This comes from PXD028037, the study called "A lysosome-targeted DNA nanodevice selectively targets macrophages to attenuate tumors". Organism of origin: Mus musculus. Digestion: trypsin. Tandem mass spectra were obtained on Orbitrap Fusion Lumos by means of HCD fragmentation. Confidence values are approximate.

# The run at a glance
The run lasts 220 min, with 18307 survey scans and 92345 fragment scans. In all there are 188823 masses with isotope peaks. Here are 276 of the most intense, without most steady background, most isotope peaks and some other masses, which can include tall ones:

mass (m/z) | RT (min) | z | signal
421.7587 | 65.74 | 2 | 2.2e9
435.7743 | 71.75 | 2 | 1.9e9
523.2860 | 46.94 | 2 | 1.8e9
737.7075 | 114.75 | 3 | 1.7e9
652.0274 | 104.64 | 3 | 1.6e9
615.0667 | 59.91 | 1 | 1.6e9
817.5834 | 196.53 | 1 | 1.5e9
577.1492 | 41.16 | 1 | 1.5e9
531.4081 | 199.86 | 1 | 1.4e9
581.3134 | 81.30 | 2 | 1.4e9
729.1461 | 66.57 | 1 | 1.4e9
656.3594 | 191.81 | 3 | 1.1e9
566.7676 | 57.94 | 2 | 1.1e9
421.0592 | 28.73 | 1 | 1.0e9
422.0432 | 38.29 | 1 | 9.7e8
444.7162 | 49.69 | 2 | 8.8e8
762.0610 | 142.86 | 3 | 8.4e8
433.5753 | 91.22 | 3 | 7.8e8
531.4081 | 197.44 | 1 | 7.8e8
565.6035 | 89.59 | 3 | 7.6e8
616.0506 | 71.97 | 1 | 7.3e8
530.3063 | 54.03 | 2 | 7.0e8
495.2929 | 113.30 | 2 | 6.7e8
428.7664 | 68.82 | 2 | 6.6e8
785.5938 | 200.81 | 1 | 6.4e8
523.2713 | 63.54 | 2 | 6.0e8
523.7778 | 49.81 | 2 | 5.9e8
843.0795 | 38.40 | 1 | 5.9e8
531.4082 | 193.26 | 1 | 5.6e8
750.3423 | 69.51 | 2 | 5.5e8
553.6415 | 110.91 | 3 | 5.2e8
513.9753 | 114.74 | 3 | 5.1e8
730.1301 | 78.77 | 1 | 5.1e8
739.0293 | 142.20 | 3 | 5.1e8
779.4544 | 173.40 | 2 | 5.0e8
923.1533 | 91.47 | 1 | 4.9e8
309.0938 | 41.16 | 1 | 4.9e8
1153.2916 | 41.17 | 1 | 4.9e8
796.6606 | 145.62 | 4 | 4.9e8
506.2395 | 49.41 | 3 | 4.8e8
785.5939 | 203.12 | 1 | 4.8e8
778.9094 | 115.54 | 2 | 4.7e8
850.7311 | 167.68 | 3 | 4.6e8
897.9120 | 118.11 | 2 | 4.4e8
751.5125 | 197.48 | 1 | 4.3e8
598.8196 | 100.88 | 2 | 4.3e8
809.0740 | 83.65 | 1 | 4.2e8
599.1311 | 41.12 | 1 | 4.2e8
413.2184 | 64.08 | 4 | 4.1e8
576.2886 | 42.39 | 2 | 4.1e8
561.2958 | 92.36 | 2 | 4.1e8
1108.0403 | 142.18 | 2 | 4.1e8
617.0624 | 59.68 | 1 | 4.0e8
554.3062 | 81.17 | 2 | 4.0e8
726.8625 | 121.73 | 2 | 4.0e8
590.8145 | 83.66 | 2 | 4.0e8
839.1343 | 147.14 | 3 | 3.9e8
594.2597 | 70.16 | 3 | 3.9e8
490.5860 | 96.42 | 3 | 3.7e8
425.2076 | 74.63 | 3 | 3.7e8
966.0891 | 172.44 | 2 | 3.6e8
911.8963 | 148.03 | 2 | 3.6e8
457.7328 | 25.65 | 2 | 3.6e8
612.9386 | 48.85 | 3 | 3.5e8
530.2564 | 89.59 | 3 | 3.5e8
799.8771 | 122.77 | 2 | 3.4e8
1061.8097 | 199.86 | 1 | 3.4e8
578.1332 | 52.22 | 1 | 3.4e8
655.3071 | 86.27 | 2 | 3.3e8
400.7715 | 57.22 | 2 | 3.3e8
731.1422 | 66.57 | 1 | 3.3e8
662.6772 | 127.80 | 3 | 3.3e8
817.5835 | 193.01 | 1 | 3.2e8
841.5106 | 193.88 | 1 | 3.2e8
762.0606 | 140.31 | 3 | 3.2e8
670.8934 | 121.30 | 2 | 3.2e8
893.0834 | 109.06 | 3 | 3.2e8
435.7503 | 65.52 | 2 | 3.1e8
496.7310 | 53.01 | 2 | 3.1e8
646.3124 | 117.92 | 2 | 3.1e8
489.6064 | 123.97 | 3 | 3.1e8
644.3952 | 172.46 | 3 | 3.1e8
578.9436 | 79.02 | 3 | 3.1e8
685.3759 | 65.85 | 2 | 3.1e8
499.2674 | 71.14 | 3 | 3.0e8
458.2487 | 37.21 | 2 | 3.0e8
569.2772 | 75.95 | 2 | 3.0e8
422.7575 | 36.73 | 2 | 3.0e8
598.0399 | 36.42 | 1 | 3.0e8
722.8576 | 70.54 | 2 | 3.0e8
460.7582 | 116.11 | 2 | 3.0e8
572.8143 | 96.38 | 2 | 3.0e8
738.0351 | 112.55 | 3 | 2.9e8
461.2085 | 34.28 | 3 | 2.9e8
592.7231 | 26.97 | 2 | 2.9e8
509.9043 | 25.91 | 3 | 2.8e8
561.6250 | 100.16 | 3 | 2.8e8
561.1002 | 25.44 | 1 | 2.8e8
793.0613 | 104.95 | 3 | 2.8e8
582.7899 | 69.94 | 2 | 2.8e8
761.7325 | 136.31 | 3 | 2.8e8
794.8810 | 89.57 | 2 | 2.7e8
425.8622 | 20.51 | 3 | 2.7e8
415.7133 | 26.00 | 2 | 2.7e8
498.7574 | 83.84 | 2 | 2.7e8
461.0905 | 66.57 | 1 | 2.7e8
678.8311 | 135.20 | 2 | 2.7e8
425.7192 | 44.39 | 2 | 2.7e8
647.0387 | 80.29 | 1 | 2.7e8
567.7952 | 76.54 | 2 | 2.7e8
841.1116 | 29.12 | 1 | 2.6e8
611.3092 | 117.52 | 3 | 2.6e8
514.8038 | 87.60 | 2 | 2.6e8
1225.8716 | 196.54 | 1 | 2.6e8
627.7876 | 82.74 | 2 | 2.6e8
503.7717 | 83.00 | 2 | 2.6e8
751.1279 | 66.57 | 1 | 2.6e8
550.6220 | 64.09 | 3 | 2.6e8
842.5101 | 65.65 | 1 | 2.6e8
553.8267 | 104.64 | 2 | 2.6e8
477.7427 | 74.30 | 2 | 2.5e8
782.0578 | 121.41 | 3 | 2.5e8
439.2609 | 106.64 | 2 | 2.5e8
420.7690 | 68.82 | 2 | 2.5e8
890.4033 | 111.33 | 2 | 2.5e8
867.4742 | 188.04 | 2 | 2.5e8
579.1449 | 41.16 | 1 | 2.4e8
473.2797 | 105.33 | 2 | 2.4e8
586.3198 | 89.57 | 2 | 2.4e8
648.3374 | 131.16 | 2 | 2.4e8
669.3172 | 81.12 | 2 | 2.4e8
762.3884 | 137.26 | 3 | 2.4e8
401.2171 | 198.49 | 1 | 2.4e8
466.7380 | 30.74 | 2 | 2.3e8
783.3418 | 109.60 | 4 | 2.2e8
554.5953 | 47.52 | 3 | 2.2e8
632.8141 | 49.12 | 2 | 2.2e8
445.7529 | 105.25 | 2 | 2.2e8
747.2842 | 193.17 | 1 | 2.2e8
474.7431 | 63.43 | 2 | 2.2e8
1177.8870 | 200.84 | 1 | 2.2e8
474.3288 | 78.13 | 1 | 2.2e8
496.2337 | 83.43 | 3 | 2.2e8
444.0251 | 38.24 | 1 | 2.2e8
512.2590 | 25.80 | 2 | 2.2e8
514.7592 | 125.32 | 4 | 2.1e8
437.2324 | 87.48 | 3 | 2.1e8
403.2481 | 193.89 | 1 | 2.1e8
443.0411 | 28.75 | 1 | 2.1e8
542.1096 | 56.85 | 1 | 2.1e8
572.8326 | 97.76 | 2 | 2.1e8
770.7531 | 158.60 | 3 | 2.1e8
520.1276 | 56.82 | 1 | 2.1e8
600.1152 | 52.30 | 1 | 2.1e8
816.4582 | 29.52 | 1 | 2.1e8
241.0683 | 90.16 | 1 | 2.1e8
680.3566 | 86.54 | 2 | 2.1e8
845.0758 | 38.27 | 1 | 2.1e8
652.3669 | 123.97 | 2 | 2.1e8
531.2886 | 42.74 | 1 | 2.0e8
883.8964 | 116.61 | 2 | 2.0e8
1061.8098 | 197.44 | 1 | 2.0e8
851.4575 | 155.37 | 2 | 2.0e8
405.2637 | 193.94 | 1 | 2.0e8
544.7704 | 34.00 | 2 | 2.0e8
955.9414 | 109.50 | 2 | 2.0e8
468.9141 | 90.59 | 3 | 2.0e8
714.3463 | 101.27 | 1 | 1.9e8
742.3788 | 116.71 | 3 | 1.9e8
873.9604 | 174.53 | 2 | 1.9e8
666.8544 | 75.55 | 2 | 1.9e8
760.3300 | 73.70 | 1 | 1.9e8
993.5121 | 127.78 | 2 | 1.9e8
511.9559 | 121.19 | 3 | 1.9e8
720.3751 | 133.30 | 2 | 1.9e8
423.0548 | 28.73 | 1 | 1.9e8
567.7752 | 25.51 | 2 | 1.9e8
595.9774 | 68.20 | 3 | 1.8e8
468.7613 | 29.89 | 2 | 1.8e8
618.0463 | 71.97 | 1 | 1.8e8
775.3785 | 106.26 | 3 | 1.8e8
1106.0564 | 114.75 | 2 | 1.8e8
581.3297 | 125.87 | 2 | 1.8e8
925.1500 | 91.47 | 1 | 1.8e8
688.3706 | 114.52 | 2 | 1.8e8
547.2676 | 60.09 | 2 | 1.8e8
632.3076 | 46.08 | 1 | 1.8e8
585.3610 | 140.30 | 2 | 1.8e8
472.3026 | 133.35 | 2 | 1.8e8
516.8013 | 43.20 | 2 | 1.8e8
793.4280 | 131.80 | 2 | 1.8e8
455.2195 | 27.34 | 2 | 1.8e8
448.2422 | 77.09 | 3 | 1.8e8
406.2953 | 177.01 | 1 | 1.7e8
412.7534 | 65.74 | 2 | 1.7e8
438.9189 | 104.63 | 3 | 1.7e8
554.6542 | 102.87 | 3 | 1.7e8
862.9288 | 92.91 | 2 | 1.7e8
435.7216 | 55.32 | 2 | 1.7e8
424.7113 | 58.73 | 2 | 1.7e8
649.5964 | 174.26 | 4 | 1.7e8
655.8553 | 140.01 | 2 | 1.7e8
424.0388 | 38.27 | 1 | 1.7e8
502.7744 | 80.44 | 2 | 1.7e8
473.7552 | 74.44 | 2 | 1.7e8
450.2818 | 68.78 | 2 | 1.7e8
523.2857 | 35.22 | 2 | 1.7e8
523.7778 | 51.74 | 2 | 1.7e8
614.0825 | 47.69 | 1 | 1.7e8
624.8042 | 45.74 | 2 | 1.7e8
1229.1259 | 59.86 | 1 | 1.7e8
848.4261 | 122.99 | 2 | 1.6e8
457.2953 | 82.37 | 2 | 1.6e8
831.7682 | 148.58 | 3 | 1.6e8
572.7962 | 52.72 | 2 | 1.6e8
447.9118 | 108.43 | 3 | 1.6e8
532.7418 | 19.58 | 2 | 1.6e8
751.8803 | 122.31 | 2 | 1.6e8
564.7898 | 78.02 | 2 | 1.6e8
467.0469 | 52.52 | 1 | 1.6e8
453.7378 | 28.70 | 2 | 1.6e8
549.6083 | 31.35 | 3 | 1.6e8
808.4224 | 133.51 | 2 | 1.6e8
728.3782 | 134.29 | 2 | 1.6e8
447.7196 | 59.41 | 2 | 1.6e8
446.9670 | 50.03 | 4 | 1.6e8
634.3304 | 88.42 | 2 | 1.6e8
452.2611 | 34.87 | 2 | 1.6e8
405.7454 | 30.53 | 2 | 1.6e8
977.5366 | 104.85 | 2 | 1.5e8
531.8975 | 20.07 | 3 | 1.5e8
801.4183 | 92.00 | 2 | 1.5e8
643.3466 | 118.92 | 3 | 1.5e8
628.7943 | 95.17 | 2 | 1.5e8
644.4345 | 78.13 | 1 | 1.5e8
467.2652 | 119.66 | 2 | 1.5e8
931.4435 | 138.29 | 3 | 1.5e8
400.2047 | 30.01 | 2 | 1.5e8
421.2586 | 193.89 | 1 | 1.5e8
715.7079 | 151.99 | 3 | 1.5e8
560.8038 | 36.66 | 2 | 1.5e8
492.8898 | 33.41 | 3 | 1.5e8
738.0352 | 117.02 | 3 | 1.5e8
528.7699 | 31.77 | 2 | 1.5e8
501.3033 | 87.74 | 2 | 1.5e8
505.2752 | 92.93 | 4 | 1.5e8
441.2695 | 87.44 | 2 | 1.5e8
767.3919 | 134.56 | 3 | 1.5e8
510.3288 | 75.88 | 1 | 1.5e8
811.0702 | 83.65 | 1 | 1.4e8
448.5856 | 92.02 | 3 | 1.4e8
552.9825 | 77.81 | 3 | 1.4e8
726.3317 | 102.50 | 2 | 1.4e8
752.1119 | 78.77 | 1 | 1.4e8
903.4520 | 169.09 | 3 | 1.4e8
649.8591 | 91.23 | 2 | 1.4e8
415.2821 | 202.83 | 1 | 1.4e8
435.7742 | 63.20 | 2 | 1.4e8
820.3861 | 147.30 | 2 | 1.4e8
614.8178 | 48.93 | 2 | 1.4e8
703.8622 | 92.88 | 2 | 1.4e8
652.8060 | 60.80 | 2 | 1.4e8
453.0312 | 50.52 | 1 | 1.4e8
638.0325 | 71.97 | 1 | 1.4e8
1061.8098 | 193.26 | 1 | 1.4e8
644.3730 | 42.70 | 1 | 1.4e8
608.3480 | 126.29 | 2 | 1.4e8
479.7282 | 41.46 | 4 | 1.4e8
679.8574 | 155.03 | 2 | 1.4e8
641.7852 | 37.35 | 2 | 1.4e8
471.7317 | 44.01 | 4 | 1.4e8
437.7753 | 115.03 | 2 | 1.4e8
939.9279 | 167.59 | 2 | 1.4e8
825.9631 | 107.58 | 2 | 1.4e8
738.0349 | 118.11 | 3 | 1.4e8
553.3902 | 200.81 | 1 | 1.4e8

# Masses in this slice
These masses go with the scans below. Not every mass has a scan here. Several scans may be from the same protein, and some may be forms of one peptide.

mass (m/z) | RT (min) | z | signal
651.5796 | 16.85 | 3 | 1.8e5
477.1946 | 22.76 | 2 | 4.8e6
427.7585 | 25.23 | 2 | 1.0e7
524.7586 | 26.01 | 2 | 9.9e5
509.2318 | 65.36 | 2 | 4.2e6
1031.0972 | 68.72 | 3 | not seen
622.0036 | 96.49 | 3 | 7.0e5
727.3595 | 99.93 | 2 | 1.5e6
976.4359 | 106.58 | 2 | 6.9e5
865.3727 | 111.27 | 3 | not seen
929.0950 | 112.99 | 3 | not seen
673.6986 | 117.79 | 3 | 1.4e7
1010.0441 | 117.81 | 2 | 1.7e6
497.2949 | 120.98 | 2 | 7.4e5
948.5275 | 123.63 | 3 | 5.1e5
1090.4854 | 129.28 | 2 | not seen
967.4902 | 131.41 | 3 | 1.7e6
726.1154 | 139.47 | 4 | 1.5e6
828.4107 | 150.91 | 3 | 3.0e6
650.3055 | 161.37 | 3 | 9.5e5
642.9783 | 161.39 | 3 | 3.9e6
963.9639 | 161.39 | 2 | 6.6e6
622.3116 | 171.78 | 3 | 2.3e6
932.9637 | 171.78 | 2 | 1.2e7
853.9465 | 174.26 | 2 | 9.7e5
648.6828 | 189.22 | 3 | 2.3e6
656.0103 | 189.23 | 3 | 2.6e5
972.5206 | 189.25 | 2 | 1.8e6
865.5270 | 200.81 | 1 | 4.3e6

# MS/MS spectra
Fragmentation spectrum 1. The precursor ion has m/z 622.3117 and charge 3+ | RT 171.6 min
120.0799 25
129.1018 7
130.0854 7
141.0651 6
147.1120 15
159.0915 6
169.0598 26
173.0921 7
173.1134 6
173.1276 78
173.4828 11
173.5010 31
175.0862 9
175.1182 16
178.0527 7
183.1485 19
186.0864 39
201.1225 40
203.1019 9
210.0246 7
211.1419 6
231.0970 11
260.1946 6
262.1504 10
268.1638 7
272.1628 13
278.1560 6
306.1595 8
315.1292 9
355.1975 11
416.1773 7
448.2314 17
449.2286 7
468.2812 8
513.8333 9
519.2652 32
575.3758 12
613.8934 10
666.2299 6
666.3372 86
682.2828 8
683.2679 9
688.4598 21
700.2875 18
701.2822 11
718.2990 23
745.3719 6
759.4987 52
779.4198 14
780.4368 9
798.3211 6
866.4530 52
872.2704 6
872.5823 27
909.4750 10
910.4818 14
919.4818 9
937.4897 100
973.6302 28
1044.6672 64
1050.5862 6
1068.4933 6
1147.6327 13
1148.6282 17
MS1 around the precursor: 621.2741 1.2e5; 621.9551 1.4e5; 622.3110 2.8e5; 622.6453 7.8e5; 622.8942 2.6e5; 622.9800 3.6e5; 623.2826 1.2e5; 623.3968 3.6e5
Labelled peaks:
937.49  y8
666.34  y5
866.45  y7
186.09  b2
519.27  y4
169.06  b2-NH3
120.08  immonium F
718.30  b7
183.15  int. PI-CO
700.29  b7-H2O
1148.63  y10 13C
448.23  y3
175.12  y1
779.42  y6
1147.63  y10
231.10  int. ET
701.28  b7-NH3
262.15  y2
919.48  y8-H2O
315.13  b3
203.10  int. ET-CO
416.18  b4
211.14  int. PI
1050.59  y9
159.09  immonium W
1068.49  b11-H2O
798.32  b8-NH3
Sequence: GQETSTNPIASIFAWSR
Match confidence: confident, 99%
Another precursor seems to contribute: SIATLAITTLLK (2+), giving y1 147.11, b2 201.12, y2 260.19, b3 272.16, y5 575.38, y6 688.46, y7 759.50, y8 872.58, y9 973.63, y10 1044.67

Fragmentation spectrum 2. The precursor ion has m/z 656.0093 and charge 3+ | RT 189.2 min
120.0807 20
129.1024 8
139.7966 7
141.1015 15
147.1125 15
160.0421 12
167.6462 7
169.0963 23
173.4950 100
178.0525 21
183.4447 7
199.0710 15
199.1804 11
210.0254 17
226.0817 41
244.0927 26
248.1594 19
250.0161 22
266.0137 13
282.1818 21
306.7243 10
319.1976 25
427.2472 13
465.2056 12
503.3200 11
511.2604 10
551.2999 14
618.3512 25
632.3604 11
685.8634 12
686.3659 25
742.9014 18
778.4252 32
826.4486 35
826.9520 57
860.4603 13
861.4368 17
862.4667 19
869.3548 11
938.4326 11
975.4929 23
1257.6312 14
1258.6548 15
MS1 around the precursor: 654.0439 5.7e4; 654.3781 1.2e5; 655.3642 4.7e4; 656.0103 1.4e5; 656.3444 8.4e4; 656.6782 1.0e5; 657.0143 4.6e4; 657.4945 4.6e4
Labelled peaks:
826.95  y15^2+ 13C
226.08  b2-H2O
826.45  y15^2+
244.09  b2
618.35  y6
319.20  y3
282.18  int. PAI
120.08  immonium F
248.16  y2
147.11  y1
551.30  y15^3+
1257.63  y11
465.21  b5-H2O
685.86  y12^2+
503.32  y5
129.10  y1-H2O
Sequence: ENAPAIIFIDEIDAIATK with a sodium ion in place of a proton (+21.982 Da); the site is not settled
Match confidence: probable, 90%

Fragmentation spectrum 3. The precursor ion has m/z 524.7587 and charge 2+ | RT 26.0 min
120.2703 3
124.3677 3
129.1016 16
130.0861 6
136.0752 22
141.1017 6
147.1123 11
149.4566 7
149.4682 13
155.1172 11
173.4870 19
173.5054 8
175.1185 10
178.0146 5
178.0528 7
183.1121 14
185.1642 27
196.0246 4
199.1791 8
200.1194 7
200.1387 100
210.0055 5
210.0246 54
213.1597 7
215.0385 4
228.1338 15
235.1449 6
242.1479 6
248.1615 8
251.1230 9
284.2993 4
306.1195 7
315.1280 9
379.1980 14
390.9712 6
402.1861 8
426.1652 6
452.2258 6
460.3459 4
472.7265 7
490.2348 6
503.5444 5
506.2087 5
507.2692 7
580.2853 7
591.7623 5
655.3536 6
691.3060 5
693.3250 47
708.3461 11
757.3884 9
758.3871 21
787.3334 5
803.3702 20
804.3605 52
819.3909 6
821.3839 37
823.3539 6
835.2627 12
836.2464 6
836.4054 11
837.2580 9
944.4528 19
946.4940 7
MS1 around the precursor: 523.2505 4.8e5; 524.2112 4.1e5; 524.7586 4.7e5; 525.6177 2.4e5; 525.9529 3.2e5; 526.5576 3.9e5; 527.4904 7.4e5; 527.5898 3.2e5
Labelled peaks:
200.14  a2
804.36  y7-NH3
693.33  y6
821.38  y7
803.37  y7-H2O
129.10  y1-H2O
228.13  b2
379.20  y3
147.11  y1
315.13  int. QGE
402.19  y7-H2O^2+
248.16  y2
507.27  y4
130.09  y1-NH3
490.23  y4-NH3
Sequence: NIQGEQMTK
Match confidence: confident, 99%

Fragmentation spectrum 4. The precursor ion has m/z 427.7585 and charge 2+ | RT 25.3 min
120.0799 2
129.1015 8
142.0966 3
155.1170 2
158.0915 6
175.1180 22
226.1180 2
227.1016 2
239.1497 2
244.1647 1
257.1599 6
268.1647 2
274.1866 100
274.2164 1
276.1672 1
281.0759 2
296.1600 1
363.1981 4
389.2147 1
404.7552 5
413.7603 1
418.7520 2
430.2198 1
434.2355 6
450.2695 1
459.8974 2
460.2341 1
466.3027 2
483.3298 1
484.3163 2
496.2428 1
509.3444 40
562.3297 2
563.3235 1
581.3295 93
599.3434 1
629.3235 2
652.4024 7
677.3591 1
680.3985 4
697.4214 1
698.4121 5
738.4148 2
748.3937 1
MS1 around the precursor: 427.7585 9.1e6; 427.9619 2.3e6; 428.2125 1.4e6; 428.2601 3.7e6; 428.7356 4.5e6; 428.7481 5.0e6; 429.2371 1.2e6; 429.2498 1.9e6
Labelled peaks:
274.19  y2
581.33  b6
175.12  y1
652.40  a7
257.16  y2-NH3
158.09  y1-NH3
680.40  b7
268.16  a3
418.75  precursor-H2O^2+
563.32  b6-H2O
296.16  b3
Sequence: (-17.03)-QLAIATVR
Match confidence: possible, 50%
Another precursor seems to contribute: NAEQFKDQADKASTR (4+), giving y2 276.17, y3 363.20, y4 434.24, y5 562.33, y6 677.36, y7 748.39

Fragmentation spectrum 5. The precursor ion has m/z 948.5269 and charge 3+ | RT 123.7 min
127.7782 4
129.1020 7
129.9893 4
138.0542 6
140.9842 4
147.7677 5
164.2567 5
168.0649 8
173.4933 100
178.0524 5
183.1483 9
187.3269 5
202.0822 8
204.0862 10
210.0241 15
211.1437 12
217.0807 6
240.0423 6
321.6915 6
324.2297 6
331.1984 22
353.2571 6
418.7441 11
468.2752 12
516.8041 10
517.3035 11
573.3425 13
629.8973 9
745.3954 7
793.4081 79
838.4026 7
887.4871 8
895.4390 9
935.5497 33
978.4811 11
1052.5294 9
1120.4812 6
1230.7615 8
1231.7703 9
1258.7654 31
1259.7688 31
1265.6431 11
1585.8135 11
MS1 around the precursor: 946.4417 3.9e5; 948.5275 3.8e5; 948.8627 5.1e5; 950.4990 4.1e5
Labelled peaks:
793.41  y17^2+
935.55  b9
1259.77  b12 13C
1258.77  b12
331.20  y3
573.34  b11^2+
468.28  b9^2+
211.14  int. PL
418.74  b8^2+
1585.81  y17
517.30  b10^2+ 13C
516.80  b10^2+
183.15  int. PL-CO
887.49  y9
129.10  y1-H2O
321.69  b6^2+
324.23  int. PLL
Sequence: RPPPPPPPVPLLPPGTTSSAGPSTTLPSK
Match confidence: probable, 90%

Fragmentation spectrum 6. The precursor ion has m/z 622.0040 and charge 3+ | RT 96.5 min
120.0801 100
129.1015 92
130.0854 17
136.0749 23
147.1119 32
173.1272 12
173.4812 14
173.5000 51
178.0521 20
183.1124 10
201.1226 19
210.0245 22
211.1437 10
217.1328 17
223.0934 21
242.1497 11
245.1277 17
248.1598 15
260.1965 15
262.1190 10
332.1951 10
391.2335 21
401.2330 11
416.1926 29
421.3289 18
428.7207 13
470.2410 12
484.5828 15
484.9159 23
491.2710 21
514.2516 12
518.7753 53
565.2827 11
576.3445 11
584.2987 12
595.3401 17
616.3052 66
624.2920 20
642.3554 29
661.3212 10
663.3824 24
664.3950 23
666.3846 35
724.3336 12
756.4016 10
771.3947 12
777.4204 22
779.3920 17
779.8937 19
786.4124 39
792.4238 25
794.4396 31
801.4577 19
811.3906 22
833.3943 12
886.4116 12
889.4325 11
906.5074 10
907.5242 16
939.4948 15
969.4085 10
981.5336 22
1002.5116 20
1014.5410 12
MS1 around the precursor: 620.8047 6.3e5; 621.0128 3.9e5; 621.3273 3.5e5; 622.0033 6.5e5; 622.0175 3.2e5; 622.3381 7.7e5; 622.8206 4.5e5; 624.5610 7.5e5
Labelled peaks:
120.08  immonium F
129.10  y1-H2O
666.38  y6
147.11  y1
794.44  y7
777.42  y7-NH3
624.29  b5-H2O
595.34  y5
130.09  y1-NH3
907.52  y8
248.16  y2
428.72  b7^2+
470.24  b8-H2O^2+
262.12  b2
Sequence: FNDKHITTLQASFLTK
Match confidence: confident, 99%

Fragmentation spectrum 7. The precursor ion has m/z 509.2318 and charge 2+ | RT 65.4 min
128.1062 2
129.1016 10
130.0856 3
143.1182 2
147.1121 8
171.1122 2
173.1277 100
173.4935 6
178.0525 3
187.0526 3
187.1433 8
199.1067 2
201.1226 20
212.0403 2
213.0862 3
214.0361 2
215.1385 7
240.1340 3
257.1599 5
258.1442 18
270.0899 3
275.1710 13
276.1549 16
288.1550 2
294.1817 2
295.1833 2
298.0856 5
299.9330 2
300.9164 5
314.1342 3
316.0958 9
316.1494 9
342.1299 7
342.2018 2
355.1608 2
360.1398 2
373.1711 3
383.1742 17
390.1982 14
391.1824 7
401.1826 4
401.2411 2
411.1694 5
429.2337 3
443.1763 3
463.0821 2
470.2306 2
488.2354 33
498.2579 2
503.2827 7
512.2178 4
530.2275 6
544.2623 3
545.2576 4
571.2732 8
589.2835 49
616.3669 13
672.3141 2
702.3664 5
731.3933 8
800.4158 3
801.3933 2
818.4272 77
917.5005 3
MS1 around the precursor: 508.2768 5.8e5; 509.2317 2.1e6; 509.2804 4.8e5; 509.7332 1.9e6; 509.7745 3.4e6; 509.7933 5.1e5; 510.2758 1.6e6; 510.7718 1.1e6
Labelled peaks:
589.28  y5
488.24  y4
258.14  y2-H2O
276.15  y2
129.10  y1-H2O
316.10  b3
571.27  y5-H2O
147.11  y1
342.13  int. PDE
391.18  y3
530.23  b5
702.37  y6
411.17  b4-H2O
298.09  b3-H2O
512.22  b5-H2O
443.18  int. TPDE
187.05  a2
373.17  y3-H2O
130.09  y1-NH3
314.13  int. TPD
Sequence: C(+39.99)ATITPDEK
Match confidence: likely, 70%

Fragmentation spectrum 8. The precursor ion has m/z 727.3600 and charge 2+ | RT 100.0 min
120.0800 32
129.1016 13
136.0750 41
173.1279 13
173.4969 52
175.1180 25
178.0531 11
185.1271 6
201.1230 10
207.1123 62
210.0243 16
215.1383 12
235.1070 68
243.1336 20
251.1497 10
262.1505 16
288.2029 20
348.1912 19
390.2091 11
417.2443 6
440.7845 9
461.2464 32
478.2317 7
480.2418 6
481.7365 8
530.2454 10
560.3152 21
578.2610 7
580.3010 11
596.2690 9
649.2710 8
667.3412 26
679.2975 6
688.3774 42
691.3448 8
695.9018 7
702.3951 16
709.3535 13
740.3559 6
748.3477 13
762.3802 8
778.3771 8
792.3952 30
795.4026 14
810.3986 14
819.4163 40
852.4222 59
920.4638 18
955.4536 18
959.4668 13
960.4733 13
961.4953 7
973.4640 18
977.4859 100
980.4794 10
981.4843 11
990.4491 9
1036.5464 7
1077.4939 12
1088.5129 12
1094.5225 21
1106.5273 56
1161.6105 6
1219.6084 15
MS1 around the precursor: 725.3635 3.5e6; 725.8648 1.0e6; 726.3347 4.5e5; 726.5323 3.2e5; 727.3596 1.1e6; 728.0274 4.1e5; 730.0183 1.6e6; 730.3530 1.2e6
Labelled peaks:
977.49  y9
235.11  b2
207.11  a2
1106.53  y10
688.38  y6
819.42  y7
120.08  immonium F
461.25  y4
175.12  y1
560.32  y5
243.13  int. LE
348.19  b3
920.46  y8
262.15  y2
1219.61  y11
960.47  y9-H2O 13C
959.47  y9-H2O
1088.51  y10-H2O
215.14  int. LE-CO
390.21  y3
480.24  y9-H2O^2+
Sequence: SFLEGTMQVAQSR
Match confidence: confident, 99%

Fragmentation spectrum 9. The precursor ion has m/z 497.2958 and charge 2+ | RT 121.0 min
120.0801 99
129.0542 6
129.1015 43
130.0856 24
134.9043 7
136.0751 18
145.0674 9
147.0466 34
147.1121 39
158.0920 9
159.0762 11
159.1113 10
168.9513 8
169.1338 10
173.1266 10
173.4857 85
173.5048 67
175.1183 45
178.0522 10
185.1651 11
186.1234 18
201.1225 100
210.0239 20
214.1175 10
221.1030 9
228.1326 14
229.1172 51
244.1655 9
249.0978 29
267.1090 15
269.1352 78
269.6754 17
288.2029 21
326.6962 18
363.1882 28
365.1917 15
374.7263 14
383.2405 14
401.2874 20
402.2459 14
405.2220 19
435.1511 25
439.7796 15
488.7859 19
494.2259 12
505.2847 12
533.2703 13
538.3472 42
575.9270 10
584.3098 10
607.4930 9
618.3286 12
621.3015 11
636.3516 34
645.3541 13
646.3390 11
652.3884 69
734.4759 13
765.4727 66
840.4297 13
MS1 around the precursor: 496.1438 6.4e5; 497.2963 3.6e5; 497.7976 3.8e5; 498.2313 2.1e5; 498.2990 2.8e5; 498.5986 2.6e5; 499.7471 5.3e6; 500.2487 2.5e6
Labelled peaks:
201.12  a2
652.39  y5
765.47  y6
229.12  b2
175.12  y1
288.20  y2
488.79  precursor-NH3^2+
326.70  y5^2+
365.19  int. HLN
383.24  y6^2+
402.25  y3
374.73  y6-NH3^2+
158.09  y1-NH3
Sequence: EVIHLNLR
Match confidence: likely, 65%
Also possible: EVHILNLR (unlikely, 10%)
These differ by one swap of neighbours.

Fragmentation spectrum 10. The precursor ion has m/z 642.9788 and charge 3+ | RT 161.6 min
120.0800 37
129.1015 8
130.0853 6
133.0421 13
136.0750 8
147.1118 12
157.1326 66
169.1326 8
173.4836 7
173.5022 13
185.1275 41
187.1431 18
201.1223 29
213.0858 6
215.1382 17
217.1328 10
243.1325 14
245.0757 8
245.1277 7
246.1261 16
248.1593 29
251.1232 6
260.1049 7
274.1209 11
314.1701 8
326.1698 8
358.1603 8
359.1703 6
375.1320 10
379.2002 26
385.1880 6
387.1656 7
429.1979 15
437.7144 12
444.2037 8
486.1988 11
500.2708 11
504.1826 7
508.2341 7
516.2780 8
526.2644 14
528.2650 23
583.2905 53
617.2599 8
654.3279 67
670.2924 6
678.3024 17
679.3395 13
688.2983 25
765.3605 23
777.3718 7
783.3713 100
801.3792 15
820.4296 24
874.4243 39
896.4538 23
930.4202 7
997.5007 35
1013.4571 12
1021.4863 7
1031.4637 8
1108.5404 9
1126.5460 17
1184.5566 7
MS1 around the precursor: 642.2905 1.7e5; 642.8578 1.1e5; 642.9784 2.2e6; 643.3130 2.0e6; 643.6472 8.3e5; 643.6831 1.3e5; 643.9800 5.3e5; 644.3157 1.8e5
Labelled peaks:
783.37  y7
654.33  y6
157.13  a2
583.29  y5
185.13  b2
120.08  immonium F
997.50  y9
248.16  y2
379.20  y3
688.30  b6
896.45  y8
528.27  b5
765.36  y7-H2O
187.14  int. TI-CO
215.14  int. TI
1126.55  y10
246.13  int. C(+57.02)I-CO
429.20  b4
801.38  b7
526.26  y4
243.13  int. LE
133.04  immonium C(cam)
147.11  y1
1013.46  b9-H2O
274.12  int. C(+57.02)I
500.27  a5
375.13  int. DVC(+57.02)
1108.54  y10-H2O
129.10  y1-H2O
314.17  b3
245.08  int. ED
358.16  int. LED
1031.46  b9
260.10  int. VC(+57.02)
930.42  b8
670.29  b6-H2O
130.09  y1-NH3
Sequence: ALEDVC(+57.02)IETIEAGFMTK
Match confidence: confident, 99%

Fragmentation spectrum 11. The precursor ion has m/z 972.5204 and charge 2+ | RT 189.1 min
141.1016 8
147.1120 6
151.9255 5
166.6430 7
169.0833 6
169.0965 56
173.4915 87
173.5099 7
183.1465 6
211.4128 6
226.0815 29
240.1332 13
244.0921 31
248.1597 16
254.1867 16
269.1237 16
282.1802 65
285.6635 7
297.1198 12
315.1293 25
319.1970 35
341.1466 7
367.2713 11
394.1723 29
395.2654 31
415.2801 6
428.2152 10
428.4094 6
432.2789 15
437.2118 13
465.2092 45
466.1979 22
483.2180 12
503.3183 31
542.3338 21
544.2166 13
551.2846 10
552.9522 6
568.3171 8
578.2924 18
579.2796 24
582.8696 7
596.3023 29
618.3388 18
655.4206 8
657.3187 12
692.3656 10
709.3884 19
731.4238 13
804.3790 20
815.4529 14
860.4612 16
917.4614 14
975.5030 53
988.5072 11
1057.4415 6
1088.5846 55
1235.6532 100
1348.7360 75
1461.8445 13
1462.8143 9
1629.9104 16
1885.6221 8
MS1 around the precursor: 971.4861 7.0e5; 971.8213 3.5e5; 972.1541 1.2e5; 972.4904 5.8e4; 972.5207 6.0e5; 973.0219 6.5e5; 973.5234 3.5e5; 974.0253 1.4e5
Relative to scan 2, the neutral mass is about 21.98 Da lighter. Recurring here: scan 2's b2, y1, y2, y3, y5 and y6. Moved by the same mass, divided by the ion's charge: scan 2's y11 to 1235.65, y15^2+ to 815.45.
Labelled peaks:
1235.65  y11
1348.74  y12
282.18  int. PAI
169.10  int. AP
1088.58  y10
975.50  y9
465.21  b5-H2O
319.20  y3
503.32  y5
395.27  int. PAII
244.09  b2
596.30  b6
226.08  b2-H2O
394.17  b4-H2O
315.13  b3
579.28  b6-NH3
466.20  b5-NH3
542.33  int. PAIIF
709.39  b7
578.29  b6-H2O
618.34  y6
248.16  y2
860.46  y8
1629.91  y15
432.28  y4
815.45  y15^2+
240.13  int. APA
731.42  y7
1461.84  y13
483.22  b5
297.12  b3-H2O
692.37  b7-NH3
141.10  int. AP-CO
655.42  int. PAIIFI
147.11  y1
Sequence: ENAPAIIFIDEIDAIATK
Match confidence: confident, 99%

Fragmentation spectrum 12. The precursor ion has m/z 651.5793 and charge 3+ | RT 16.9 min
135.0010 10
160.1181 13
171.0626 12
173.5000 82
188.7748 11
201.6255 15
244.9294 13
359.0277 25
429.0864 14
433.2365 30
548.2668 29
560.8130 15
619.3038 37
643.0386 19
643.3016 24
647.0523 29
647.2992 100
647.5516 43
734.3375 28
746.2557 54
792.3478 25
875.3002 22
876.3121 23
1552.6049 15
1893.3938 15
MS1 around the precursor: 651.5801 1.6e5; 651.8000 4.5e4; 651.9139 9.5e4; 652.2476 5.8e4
Labelled peaks:
746.26  b6
619.30  y7
433.24  y5
548.27  y6
734.34  y8
875.30  b7
Sequence: ERDDDDEDGDGDADGATGK
Match confidence: probable, 90%

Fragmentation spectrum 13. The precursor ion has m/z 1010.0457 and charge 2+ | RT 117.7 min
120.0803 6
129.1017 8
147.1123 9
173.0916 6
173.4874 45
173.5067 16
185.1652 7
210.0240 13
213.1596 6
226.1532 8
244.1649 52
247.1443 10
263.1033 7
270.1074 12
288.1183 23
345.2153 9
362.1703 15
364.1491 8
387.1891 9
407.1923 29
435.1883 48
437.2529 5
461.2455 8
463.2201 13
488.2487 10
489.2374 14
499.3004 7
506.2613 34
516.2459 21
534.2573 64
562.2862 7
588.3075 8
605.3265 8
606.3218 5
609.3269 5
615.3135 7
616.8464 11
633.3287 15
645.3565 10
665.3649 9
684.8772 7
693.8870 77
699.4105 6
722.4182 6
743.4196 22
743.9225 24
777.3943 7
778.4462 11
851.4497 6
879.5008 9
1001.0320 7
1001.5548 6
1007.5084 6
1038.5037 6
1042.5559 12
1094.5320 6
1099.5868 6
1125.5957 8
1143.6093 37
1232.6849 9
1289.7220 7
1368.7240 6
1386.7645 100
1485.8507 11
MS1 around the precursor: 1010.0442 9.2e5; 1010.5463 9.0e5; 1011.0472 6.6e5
Labelled peaks:
1386.76  y13
693.89  y13^2+
534.26  b5
244.16  y2
435.19  b4
506.26  a5
407.19  a4
743.92  y14^2+ 13C
288.12  b3
743.42  y14^2+
516.25  b5-H2O
633.33  b6
362.17  int. DFV
463.22  int. TDFV
270.11  b3-H2O
1485.85  y14
616.85  y11^2+
247.14  int. FV
645.36  y12^2+
1232.68  y11
147.11  y1
345.22  y3
226.15  y2-H2O
364.15  int. TDF
129.10  y1-H2O
605.33  a6
1289.72  y12
1001.03  precursor-H2O^2+
615.31  b6-H2O
263.10  int. DF
684.88  y13-H2O^2+
120.08  immonium F
722.42  y6
173.09  b2
851.45  y7
609.33  y5
437.25  int. PGPGK
Sequence: ATDFVVPGPGKVEITYTPK
Match confidence: confident, 99%

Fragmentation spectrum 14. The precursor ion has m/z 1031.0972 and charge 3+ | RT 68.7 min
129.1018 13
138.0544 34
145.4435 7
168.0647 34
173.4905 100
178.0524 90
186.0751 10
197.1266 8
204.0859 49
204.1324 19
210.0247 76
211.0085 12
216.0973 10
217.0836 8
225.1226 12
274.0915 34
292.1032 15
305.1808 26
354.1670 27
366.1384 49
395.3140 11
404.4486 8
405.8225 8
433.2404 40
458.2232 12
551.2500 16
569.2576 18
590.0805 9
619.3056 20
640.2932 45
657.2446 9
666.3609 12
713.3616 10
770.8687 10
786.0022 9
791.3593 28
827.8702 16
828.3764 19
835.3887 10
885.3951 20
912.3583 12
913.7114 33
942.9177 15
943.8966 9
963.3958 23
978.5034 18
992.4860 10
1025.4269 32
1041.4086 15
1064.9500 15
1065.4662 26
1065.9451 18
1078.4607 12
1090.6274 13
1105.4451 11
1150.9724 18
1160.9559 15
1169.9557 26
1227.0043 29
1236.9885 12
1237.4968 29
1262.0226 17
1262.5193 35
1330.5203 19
Labelled peaks:
640.29  b6
433.24  y5
1262.52  y24^2+ 13C
1025.43  precursor-NH3^3+
1237.50  b22^2+ 13C
791.36  y9
354.17  b3
305.18  y3
1169.96  y22^2+
963.40  y11
619.31  y7
885.40  b15^2+
204.13  y2
828.38  b14^2+ 13C
569.26  b5
1150.97  b20^2+
1262.02  y24^2+
551.25  b5-H2O
827.87  b14^2+
1064.95  b18^2+
942.92  b16^2+
1160.96  y22-H2O^2+
129.10  y1-H2O
1236.99  b22^2+
458.22  int. LESQ
912.36  y18^2+
225.12  b2
1105.45  y21^2+
197.13  a2
Sequence: (-17.03)-QLESQALEEKERDDDDEDGDGDADGATGK
Match confidence: confident, 99%

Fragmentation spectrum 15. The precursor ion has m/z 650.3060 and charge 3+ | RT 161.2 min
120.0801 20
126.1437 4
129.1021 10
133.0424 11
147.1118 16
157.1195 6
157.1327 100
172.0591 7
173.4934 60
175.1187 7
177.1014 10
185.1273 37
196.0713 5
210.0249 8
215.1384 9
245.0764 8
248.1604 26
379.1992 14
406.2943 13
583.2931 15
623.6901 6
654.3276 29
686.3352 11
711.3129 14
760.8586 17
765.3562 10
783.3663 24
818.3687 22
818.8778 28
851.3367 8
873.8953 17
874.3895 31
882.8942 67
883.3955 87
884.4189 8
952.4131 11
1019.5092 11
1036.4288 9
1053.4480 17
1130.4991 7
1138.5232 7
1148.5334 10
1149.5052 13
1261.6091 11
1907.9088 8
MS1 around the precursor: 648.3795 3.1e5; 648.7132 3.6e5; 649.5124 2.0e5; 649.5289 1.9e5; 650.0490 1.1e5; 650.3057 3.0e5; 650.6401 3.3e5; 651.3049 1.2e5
Against scan 10, the neutral mass is about 21.98 Da heavier. Shared peaks include scan 10's b2, y1, y2, y3, y5, y6 and y7. Moved by the same mass: scan 10's b8 to 952.41, b9 to 1053.45, y10 to 1148.53.
Labelled peaks:
157.13  a2
883.40  y15^2+ 13C
882.89  y15^2+
185.13  b2
874.39  y15-NH3^2+
654.33  y6
818.88  y14^2+ 13C
248.16  y2
783.37  y7
818.37  y14^2+
120.08  immonium F
873.90  y15-H2O^2+
760.86  y13^2+
1053.45  b9
147.11  y1
583.29  y5
379.20  y3
711.31  y12^2+
1261.61  y11
952.41  b8
133.04  immonium C(cam)
1148.53  y10
129.10  y1-H2O
765.36  y7-H2O
215.14  int. TI
245.08  int. ED
1130.50  y10-H2O
Sequence: ALEDVC(+57.02)IETIEAGFMTK + a sodium ion in place of a proton (+21.982 Da) (site open)
Match confidence: probable, 90%

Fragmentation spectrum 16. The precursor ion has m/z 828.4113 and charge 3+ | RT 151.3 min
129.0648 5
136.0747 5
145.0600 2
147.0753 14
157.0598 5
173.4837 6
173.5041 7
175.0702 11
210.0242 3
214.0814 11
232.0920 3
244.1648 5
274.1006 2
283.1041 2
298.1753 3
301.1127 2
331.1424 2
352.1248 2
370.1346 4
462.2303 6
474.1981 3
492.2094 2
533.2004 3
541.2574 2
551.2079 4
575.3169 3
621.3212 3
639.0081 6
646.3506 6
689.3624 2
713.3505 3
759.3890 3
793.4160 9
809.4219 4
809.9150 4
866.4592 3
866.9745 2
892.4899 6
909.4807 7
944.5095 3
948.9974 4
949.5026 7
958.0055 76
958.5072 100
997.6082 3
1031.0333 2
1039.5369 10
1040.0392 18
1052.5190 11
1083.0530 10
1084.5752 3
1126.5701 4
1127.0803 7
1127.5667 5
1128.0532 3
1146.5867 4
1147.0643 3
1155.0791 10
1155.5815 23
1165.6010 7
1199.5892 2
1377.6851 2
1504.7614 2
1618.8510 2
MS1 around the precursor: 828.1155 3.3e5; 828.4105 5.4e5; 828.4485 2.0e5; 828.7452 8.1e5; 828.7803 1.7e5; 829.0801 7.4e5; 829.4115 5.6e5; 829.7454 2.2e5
Labelled peaks: none made
Sequence: no confident match

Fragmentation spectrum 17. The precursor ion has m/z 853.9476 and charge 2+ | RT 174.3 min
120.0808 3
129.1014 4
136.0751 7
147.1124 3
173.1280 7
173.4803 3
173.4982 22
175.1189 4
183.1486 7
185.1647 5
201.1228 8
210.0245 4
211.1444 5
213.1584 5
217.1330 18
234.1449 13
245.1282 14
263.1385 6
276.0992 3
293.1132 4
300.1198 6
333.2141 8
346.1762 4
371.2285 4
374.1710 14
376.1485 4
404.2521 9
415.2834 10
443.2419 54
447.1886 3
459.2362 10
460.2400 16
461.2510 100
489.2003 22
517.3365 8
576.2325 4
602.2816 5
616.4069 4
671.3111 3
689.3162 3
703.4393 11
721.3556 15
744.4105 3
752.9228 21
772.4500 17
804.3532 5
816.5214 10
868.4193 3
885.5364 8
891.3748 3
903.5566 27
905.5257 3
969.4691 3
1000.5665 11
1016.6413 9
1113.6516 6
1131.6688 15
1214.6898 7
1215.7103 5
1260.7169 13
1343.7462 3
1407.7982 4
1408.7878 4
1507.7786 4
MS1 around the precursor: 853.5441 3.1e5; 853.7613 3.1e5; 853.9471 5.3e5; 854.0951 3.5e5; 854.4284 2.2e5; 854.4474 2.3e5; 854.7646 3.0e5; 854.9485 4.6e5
Labelled peaks:
903.56  y9
489.20  int. DPFE
752.92  y14^2+
1131.67  y11
374.17  int. PFE
234.14  y2
1260.72  y12
703.44  y7
816.52  y8
1016.64  y10
404.25  y4
333.21  y3
885.54  y9-H2O
517.34  y5
300.12  b3
1113.65  y11-H2O
602.28  int. PFEDL
804.35  b7
129.10  y1-H2O
576.23  b5
616.41  y6
371.23  int. SVLA
147.11  y1
689.32  int. PFEDLS
744.41  y14-NH3^2+
447.19  b4
120.08  immonium F
891.37  b8
Sequence: SDPFEDLSLSVLAVSK
Match confidence: confident, 99%
Another precursor seems to contribute: TVYETLDIGWQLLR (2+), giving y1 175.12, b2 201.12, y6 772.45, y8 1000.57, y10 1214.69, y11 1343.75

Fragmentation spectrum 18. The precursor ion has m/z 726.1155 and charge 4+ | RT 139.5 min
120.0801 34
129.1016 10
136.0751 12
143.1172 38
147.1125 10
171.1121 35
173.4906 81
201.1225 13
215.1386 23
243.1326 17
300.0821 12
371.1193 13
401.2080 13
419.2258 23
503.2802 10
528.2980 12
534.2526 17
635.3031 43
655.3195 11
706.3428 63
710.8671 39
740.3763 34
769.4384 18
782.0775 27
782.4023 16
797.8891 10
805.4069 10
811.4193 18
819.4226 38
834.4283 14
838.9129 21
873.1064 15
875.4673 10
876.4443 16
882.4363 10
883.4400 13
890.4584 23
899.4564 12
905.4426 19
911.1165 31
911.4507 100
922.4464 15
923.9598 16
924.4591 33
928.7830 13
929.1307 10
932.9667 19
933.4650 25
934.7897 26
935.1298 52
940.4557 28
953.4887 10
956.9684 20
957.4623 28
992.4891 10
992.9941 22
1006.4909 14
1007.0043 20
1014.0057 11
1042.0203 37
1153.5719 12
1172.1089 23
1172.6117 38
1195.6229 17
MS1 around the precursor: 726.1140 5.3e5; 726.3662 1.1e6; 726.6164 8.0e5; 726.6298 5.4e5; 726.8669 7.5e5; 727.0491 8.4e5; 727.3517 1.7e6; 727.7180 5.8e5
Labelled peaks:
706.34  y7
935.13  y27^3+ 13C
635.30  y6
819.42  y8
143.12  a2
1172.61  y22^2+ 13C
1042.02  b20^2+
171.11  b2
120.08  immonium F
924.46  b18-NH3^2+
911.12  y26^3+
934.79  y27^3+
933.47  b18^2+ 13C
890.46  y9
1172.11  y22^2+
419.23  y4
838.91  b16^2+
932.97  b18^2+
811.42  y16-H2O^2+
534.25  y5
923.96  b18-H2O^2+
1006.49  b19^2+
834.43  y24^3+
201.12  int. LS
401.21  y4-H2O
882.44  b17^2+
805.41  y23^3+
147.11  y1
129.10  y1-H2O
Sequence: VAN(+0.98)DSAPEHALRPGFLSTFALATDQGSK
Match confidence: probable, 90%

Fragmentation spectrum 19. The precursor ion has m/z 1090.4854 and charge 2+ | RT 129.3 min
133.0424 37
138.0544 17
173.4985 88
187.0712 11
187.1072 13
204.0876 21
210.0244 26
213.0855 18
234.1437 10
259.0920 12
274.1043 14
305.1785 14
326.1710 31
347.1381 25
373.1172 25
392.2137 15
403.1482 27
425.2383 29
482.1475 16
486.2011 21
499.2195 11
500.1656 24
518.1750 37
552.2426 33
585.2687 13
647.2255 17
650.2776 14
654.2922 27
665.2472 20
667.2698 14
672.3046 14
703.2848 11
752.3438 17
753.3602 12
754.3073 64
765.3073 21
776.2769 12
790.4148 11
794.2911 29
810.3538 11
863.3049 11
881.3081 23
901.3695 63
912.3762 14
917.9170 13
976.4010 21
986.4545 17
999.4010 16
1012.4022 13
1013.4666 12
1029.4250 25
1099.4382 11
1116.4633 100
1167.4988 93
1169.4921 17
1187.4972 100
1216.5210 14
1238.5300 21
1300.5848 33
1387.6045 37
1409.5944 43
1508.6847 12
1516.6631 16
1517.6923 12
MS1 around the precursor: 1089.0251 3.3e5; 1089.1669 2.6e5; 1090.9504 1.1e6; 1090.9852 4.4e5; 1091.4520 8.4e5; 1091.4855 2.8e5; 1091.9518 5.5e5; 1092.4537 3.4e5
Labelled peaks:
1167.50  y10
1409.59  y13
133.04  immonium C(cam)
326.17  int. PDL
425.24  int. PDLV
654.29  b6-H2O
347.14  b3
373.12  int. C(+57.02)PD
765.31  y6
1238.53  y11
486.20  int. C(+57.02)PDL
999.40  y8
650.28  y5
672.30  b6
912.38  y7
187.11  b2
753.36  b7-H2O
1508.68  y14
1013.47  b10
234.14  y2
Sequence: SVC(+57.02)PDLVGNAPASFDDDWSK
Match confidence: confident, 99%
Another precursor seems to contribute: SGEEDFESLASQFSDC(+57.02)SSAK (2+), giving b3 274.10, y4 392.21, b4 403.15, b5 518.18, y5 552.24, y6 667.27, y7 754.31, y8 901.37, y9 1029.43, y10 1116.46, y11 1187.50, y12 1300.58, y14 1516.66

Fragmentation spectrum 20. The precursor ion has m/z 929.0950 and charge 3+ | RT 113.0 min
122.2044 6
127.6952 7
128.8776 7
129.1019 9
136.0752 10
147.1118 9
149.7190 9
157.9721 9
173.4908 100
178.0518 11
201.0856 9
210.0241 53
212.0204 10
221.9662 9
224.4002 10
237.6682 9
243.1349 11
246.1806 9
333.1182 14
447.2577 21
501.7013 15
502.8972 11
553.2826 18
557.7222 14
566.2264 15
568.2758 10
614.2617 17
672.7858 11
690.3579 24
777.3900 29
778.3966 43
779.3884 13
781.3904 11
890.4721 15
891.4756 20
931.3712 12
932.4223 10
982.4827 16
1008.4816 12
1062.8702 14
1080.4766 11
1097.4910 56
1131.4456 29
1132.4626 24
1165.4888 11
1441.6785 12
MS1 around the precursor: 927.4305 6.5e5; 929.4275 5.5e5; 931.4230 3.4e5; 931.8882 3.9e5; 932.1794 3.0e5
Labelled peaks:
1097.49  y10
1131.45  b11
553.28  y4
614.26  b6
982.48  y9
566.23  b11^2+
501.70  b10^2+
557.72  b11-NH3^2+
1441.68  y14
931.37  b9
1080.48  y10-NH3
147.11  y1
246.18  y2
129.10  y1-H2O
Sequence: SHTSSNSTEAELVSGSLN(+0.98)GDASVC(+57.02)FVK as its M+1 isotope
Match confidence: probable, 85%

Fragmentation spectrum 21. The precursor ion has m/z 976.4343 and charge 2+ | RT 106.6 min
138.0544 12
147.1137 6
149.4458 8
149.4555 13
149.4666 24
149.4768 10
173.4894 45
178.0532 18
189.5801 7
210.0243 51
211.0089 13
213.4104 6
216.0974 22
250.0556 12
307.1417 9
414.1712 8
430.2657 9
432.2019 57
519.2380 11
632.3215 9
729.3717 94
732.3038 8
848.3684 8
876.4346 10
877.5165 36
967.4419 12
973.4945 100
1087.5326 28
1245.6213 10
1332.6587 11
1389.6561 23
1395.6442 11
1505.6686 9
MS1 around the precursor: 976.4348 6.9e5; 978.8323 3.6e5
Labelled peaks:
973.49  y8
729.37  y6
432.20  y3
1087.53  y9
1389.66  y13
216.10  b2
967.44  precursor-H2O^2+
1245.62  y11
876.43  y7
632.32  y5
Sequence: SQESMGSSANPFPSLPC(+57.02)R
Match confidence: confident, 99%

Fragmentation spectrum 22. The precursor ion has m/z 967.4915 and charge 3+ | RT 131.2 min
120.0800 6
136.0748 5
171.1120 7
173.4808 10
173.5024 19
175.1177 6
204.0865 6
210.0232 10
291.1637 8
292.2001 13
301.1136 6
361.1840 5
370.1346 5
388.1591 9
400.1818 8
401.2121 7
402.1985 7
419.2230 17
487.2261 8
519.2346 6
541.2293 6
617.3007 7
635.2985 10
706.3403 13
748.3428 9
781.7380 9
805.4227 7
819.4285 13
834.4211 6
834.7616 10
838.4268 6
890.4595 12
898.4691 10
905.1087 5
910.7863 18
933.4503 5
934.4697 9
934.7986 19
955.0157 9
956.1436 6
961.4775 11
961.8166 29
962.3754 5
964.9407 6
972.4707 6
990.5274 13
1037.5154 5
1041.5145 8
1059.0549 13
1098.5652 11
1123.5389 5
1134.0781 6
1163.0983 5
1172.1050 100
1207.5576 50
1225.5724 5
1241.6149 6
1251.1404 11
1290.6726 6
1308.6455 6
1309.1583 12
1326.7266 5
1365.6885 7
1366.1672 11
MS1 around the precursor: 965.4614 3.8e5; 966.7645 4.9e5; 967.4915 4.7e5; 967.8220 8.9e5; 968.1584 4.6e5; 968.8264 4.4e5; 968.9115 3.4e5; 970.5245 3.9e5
Compared with scan 18, this peptide measures about 0.98 Da lighter. The peaks in common include that scan's b2, y4, y6, y7, y8, y9 and y22^2+. Shifted by that mass, divided by the ion's charge: scan 18's b16^2+ to 838.43, b20^2+ to 1041.51, y26^3+ to 910.79, y27^3+ to 934.47.
Labelled peaks:
1172.11  y22^2+
961.82  precursor-NH3^3+
934.80  y27^3+ 13C
910.79  y26^3+
419.22  y4
706.34  y7
990.53  y19^2+
819.43  y8
1059.05  y20^2+
1309.16  y25^2+ 13C
890.46  y9
1251.14  y24^2+
961.48  precursor-H2O^3+
898.47  y17^2+
635.30  y6
934.47  y27^3+
955.02  y18^2+
400.18  b4
1041.51  b20^2+
291.16  y3
1365.69  y26^2+
401.21  y4-H2O
171.11  b2
402.20  y4-NH3
1241.61  b24^2+
838.43  b16^2+
1308.65  y25^2+
541.23  b6-NH3
120.08  immonium F
301.11  int. AND
1037.52  y10
1163.10  y22-H2O^2+
Sequence: VANDSAPEHALRPGFLSTFALATDQGSK
Match confidence: confident, 99%

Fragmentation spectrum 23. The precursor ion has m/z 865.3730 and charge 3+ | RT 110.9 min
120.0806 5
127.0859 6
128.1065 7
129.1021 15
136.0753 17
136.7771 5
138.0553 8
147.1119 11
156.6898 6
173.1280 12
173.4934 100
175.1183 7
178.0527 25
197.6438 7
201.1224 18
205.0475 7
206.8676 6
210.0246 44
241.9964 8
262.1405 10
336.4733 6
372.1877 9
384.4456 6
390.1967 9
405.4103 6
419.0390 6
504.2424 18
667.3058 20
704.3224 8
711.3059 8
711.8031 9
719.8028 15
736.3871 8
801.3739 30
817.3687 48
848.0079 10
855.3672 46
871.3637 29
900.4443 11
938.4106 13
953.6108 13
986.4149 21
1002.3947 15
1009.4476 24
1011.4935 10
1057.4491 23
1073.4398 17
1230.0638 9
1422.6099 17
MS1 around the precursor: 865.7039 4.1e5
Labelled peaks:
855.37  y7
1009.45  b8
1057.45  y9
986.41  y8
667.31  y5
201.12  b2
504.24  y4
136.08  immonium Y
719.80  b13^2+
129.10  y1-H2O
173.13  a2
147.11  y1
262.14  y2
390.20  y3
372.19  y3-H2O
120.08  immonium F
Sequence: VTYM(+15.99)VHDFEEGGGVAMGMYNQDK
Match confidence: probable, 90%

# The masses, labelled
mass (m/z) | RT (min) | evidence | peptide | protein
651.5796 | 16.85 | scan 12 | ERDDDDEDGDGDADGATGK | Metap2
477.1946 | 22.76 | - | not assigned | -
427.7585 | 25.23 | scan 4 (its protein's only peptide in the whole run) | (-17.03)-QLAIATVR (uncertain) | Agap2, if the peptide is right (rests on one peptide)
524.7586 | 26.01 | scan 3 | NIQGEQMTK | Fchsd2
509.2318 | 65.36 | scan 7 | C(+39.99)ATITPDEK (uncertain) | Idh1, if the peptide is right
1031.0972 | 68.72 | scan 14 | (-17.03)-QLESQALEEKERDDDDEDGDGDADGATGK | Metap2
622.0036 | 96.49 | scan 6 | FNDKHITTLQASFLTK | Rab21
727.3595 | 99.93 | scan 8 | SFLEGTMQVAQSR | Fchsd2
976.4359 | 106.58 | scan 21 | SQESMGSSANPFPSLPC(+57.02)R | Synj1
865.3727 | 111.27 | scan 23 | VTYM(+15.99)VHDFEEGGGVAMGMYNQDK | Idh1
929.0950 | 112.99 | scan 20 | SHTSSNSTEAELVSGSLN(+0.98)GDASVC(+57.02)FVK as its M+1 isotope | Fchsd2
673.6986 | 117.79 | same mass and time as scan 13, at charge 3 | ATDFVVPGPGKVEITYTPK | Idh1
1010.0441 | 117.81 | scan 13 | ATDFVVPGPGKVEITYTPK | Idh1
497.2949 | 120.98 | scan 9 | EVIHLNLR (uncertain) | -
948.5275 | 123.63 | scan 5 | RPPPPPPPVPLLPPGTTSSAGPSTTLPSK | Synj1
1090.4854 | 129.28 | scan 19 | SVC(+57.02)PDLVGNAPASFDDDWSK | Synj1
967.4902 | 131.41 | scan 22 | VANDSAPEHALRPGFLSTFALATDQGSK | Lamtor3
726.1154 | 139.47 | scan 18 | VAN(+0.98)DSAPEHALRPGFLSTFALATDQGSK | Lamtor3
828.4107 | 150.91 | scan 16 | not assigned | -
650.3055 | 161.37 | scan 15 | ALEDVC(+57.02)IETIEAGFMTK, carrying a sodium ion in place of a proton (+21.982 Da) at an undetermined site | Idh1
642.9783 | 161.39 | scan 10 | ALEDVC(+57.02)IETIEAGFMTK | Idh1
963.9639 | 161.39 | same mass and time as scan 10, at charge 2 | ALEDVC(+57.02)IETIEAGFMTK | Idh1
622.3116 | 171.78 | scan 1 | GQETSTNPIASIFAWSR | Idh1
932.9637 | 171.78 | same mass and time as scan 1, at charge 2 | GQETSTNPIASIFAWSR | Idh1
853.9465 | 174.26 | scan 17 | SDPFEDLSLSVLAVSK | Synj1
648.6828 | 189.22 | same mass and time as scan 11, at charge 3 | ENAPAIIFIDEIDAIATK | Psmc4
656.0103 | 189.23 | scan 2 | ENAPAIIFIDEIDAIATK, carrying a sodium ion in place of a proton (+21.982 Da) at an undetermined site | Psmc4
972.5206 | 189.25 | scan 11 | ENAPAIIFIDEIDAIATK | Psmc4
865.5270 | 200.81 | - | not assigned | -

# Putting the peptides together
- Scans 1, 10, 13, 15 and 23: 4 peptides of Isocitrate dehydrogenase [NADP] cytoplasmic (Idh1, O88844). These scans cover residues 141-159, 165-187, 322-338 and 358-374 of its 414 residues. Scan 7 may belong here too.
- Scans 3, 8 and 20: 3 peptides of F-BAR and double SH3 domains protein 2 (Fchsd2, Q3USJ8). These scans cover residues 16-24, 89-101 and 547-573 of its 740 residues.
- Scans 5, 17, 19 and 21: 4 peptides of Synaptojanin-1 (Synj1, Q8CHC4). These scans cover residues 1327-1342, 1392-1409, 1504-1523 and 1536-1564 of its 1574 residues.
- Scans 12 and 14: 2 peptides of Methionine aminopeptidase 2 (Metap2, O08663). These scans cover residues 70-98 of its 478 residues.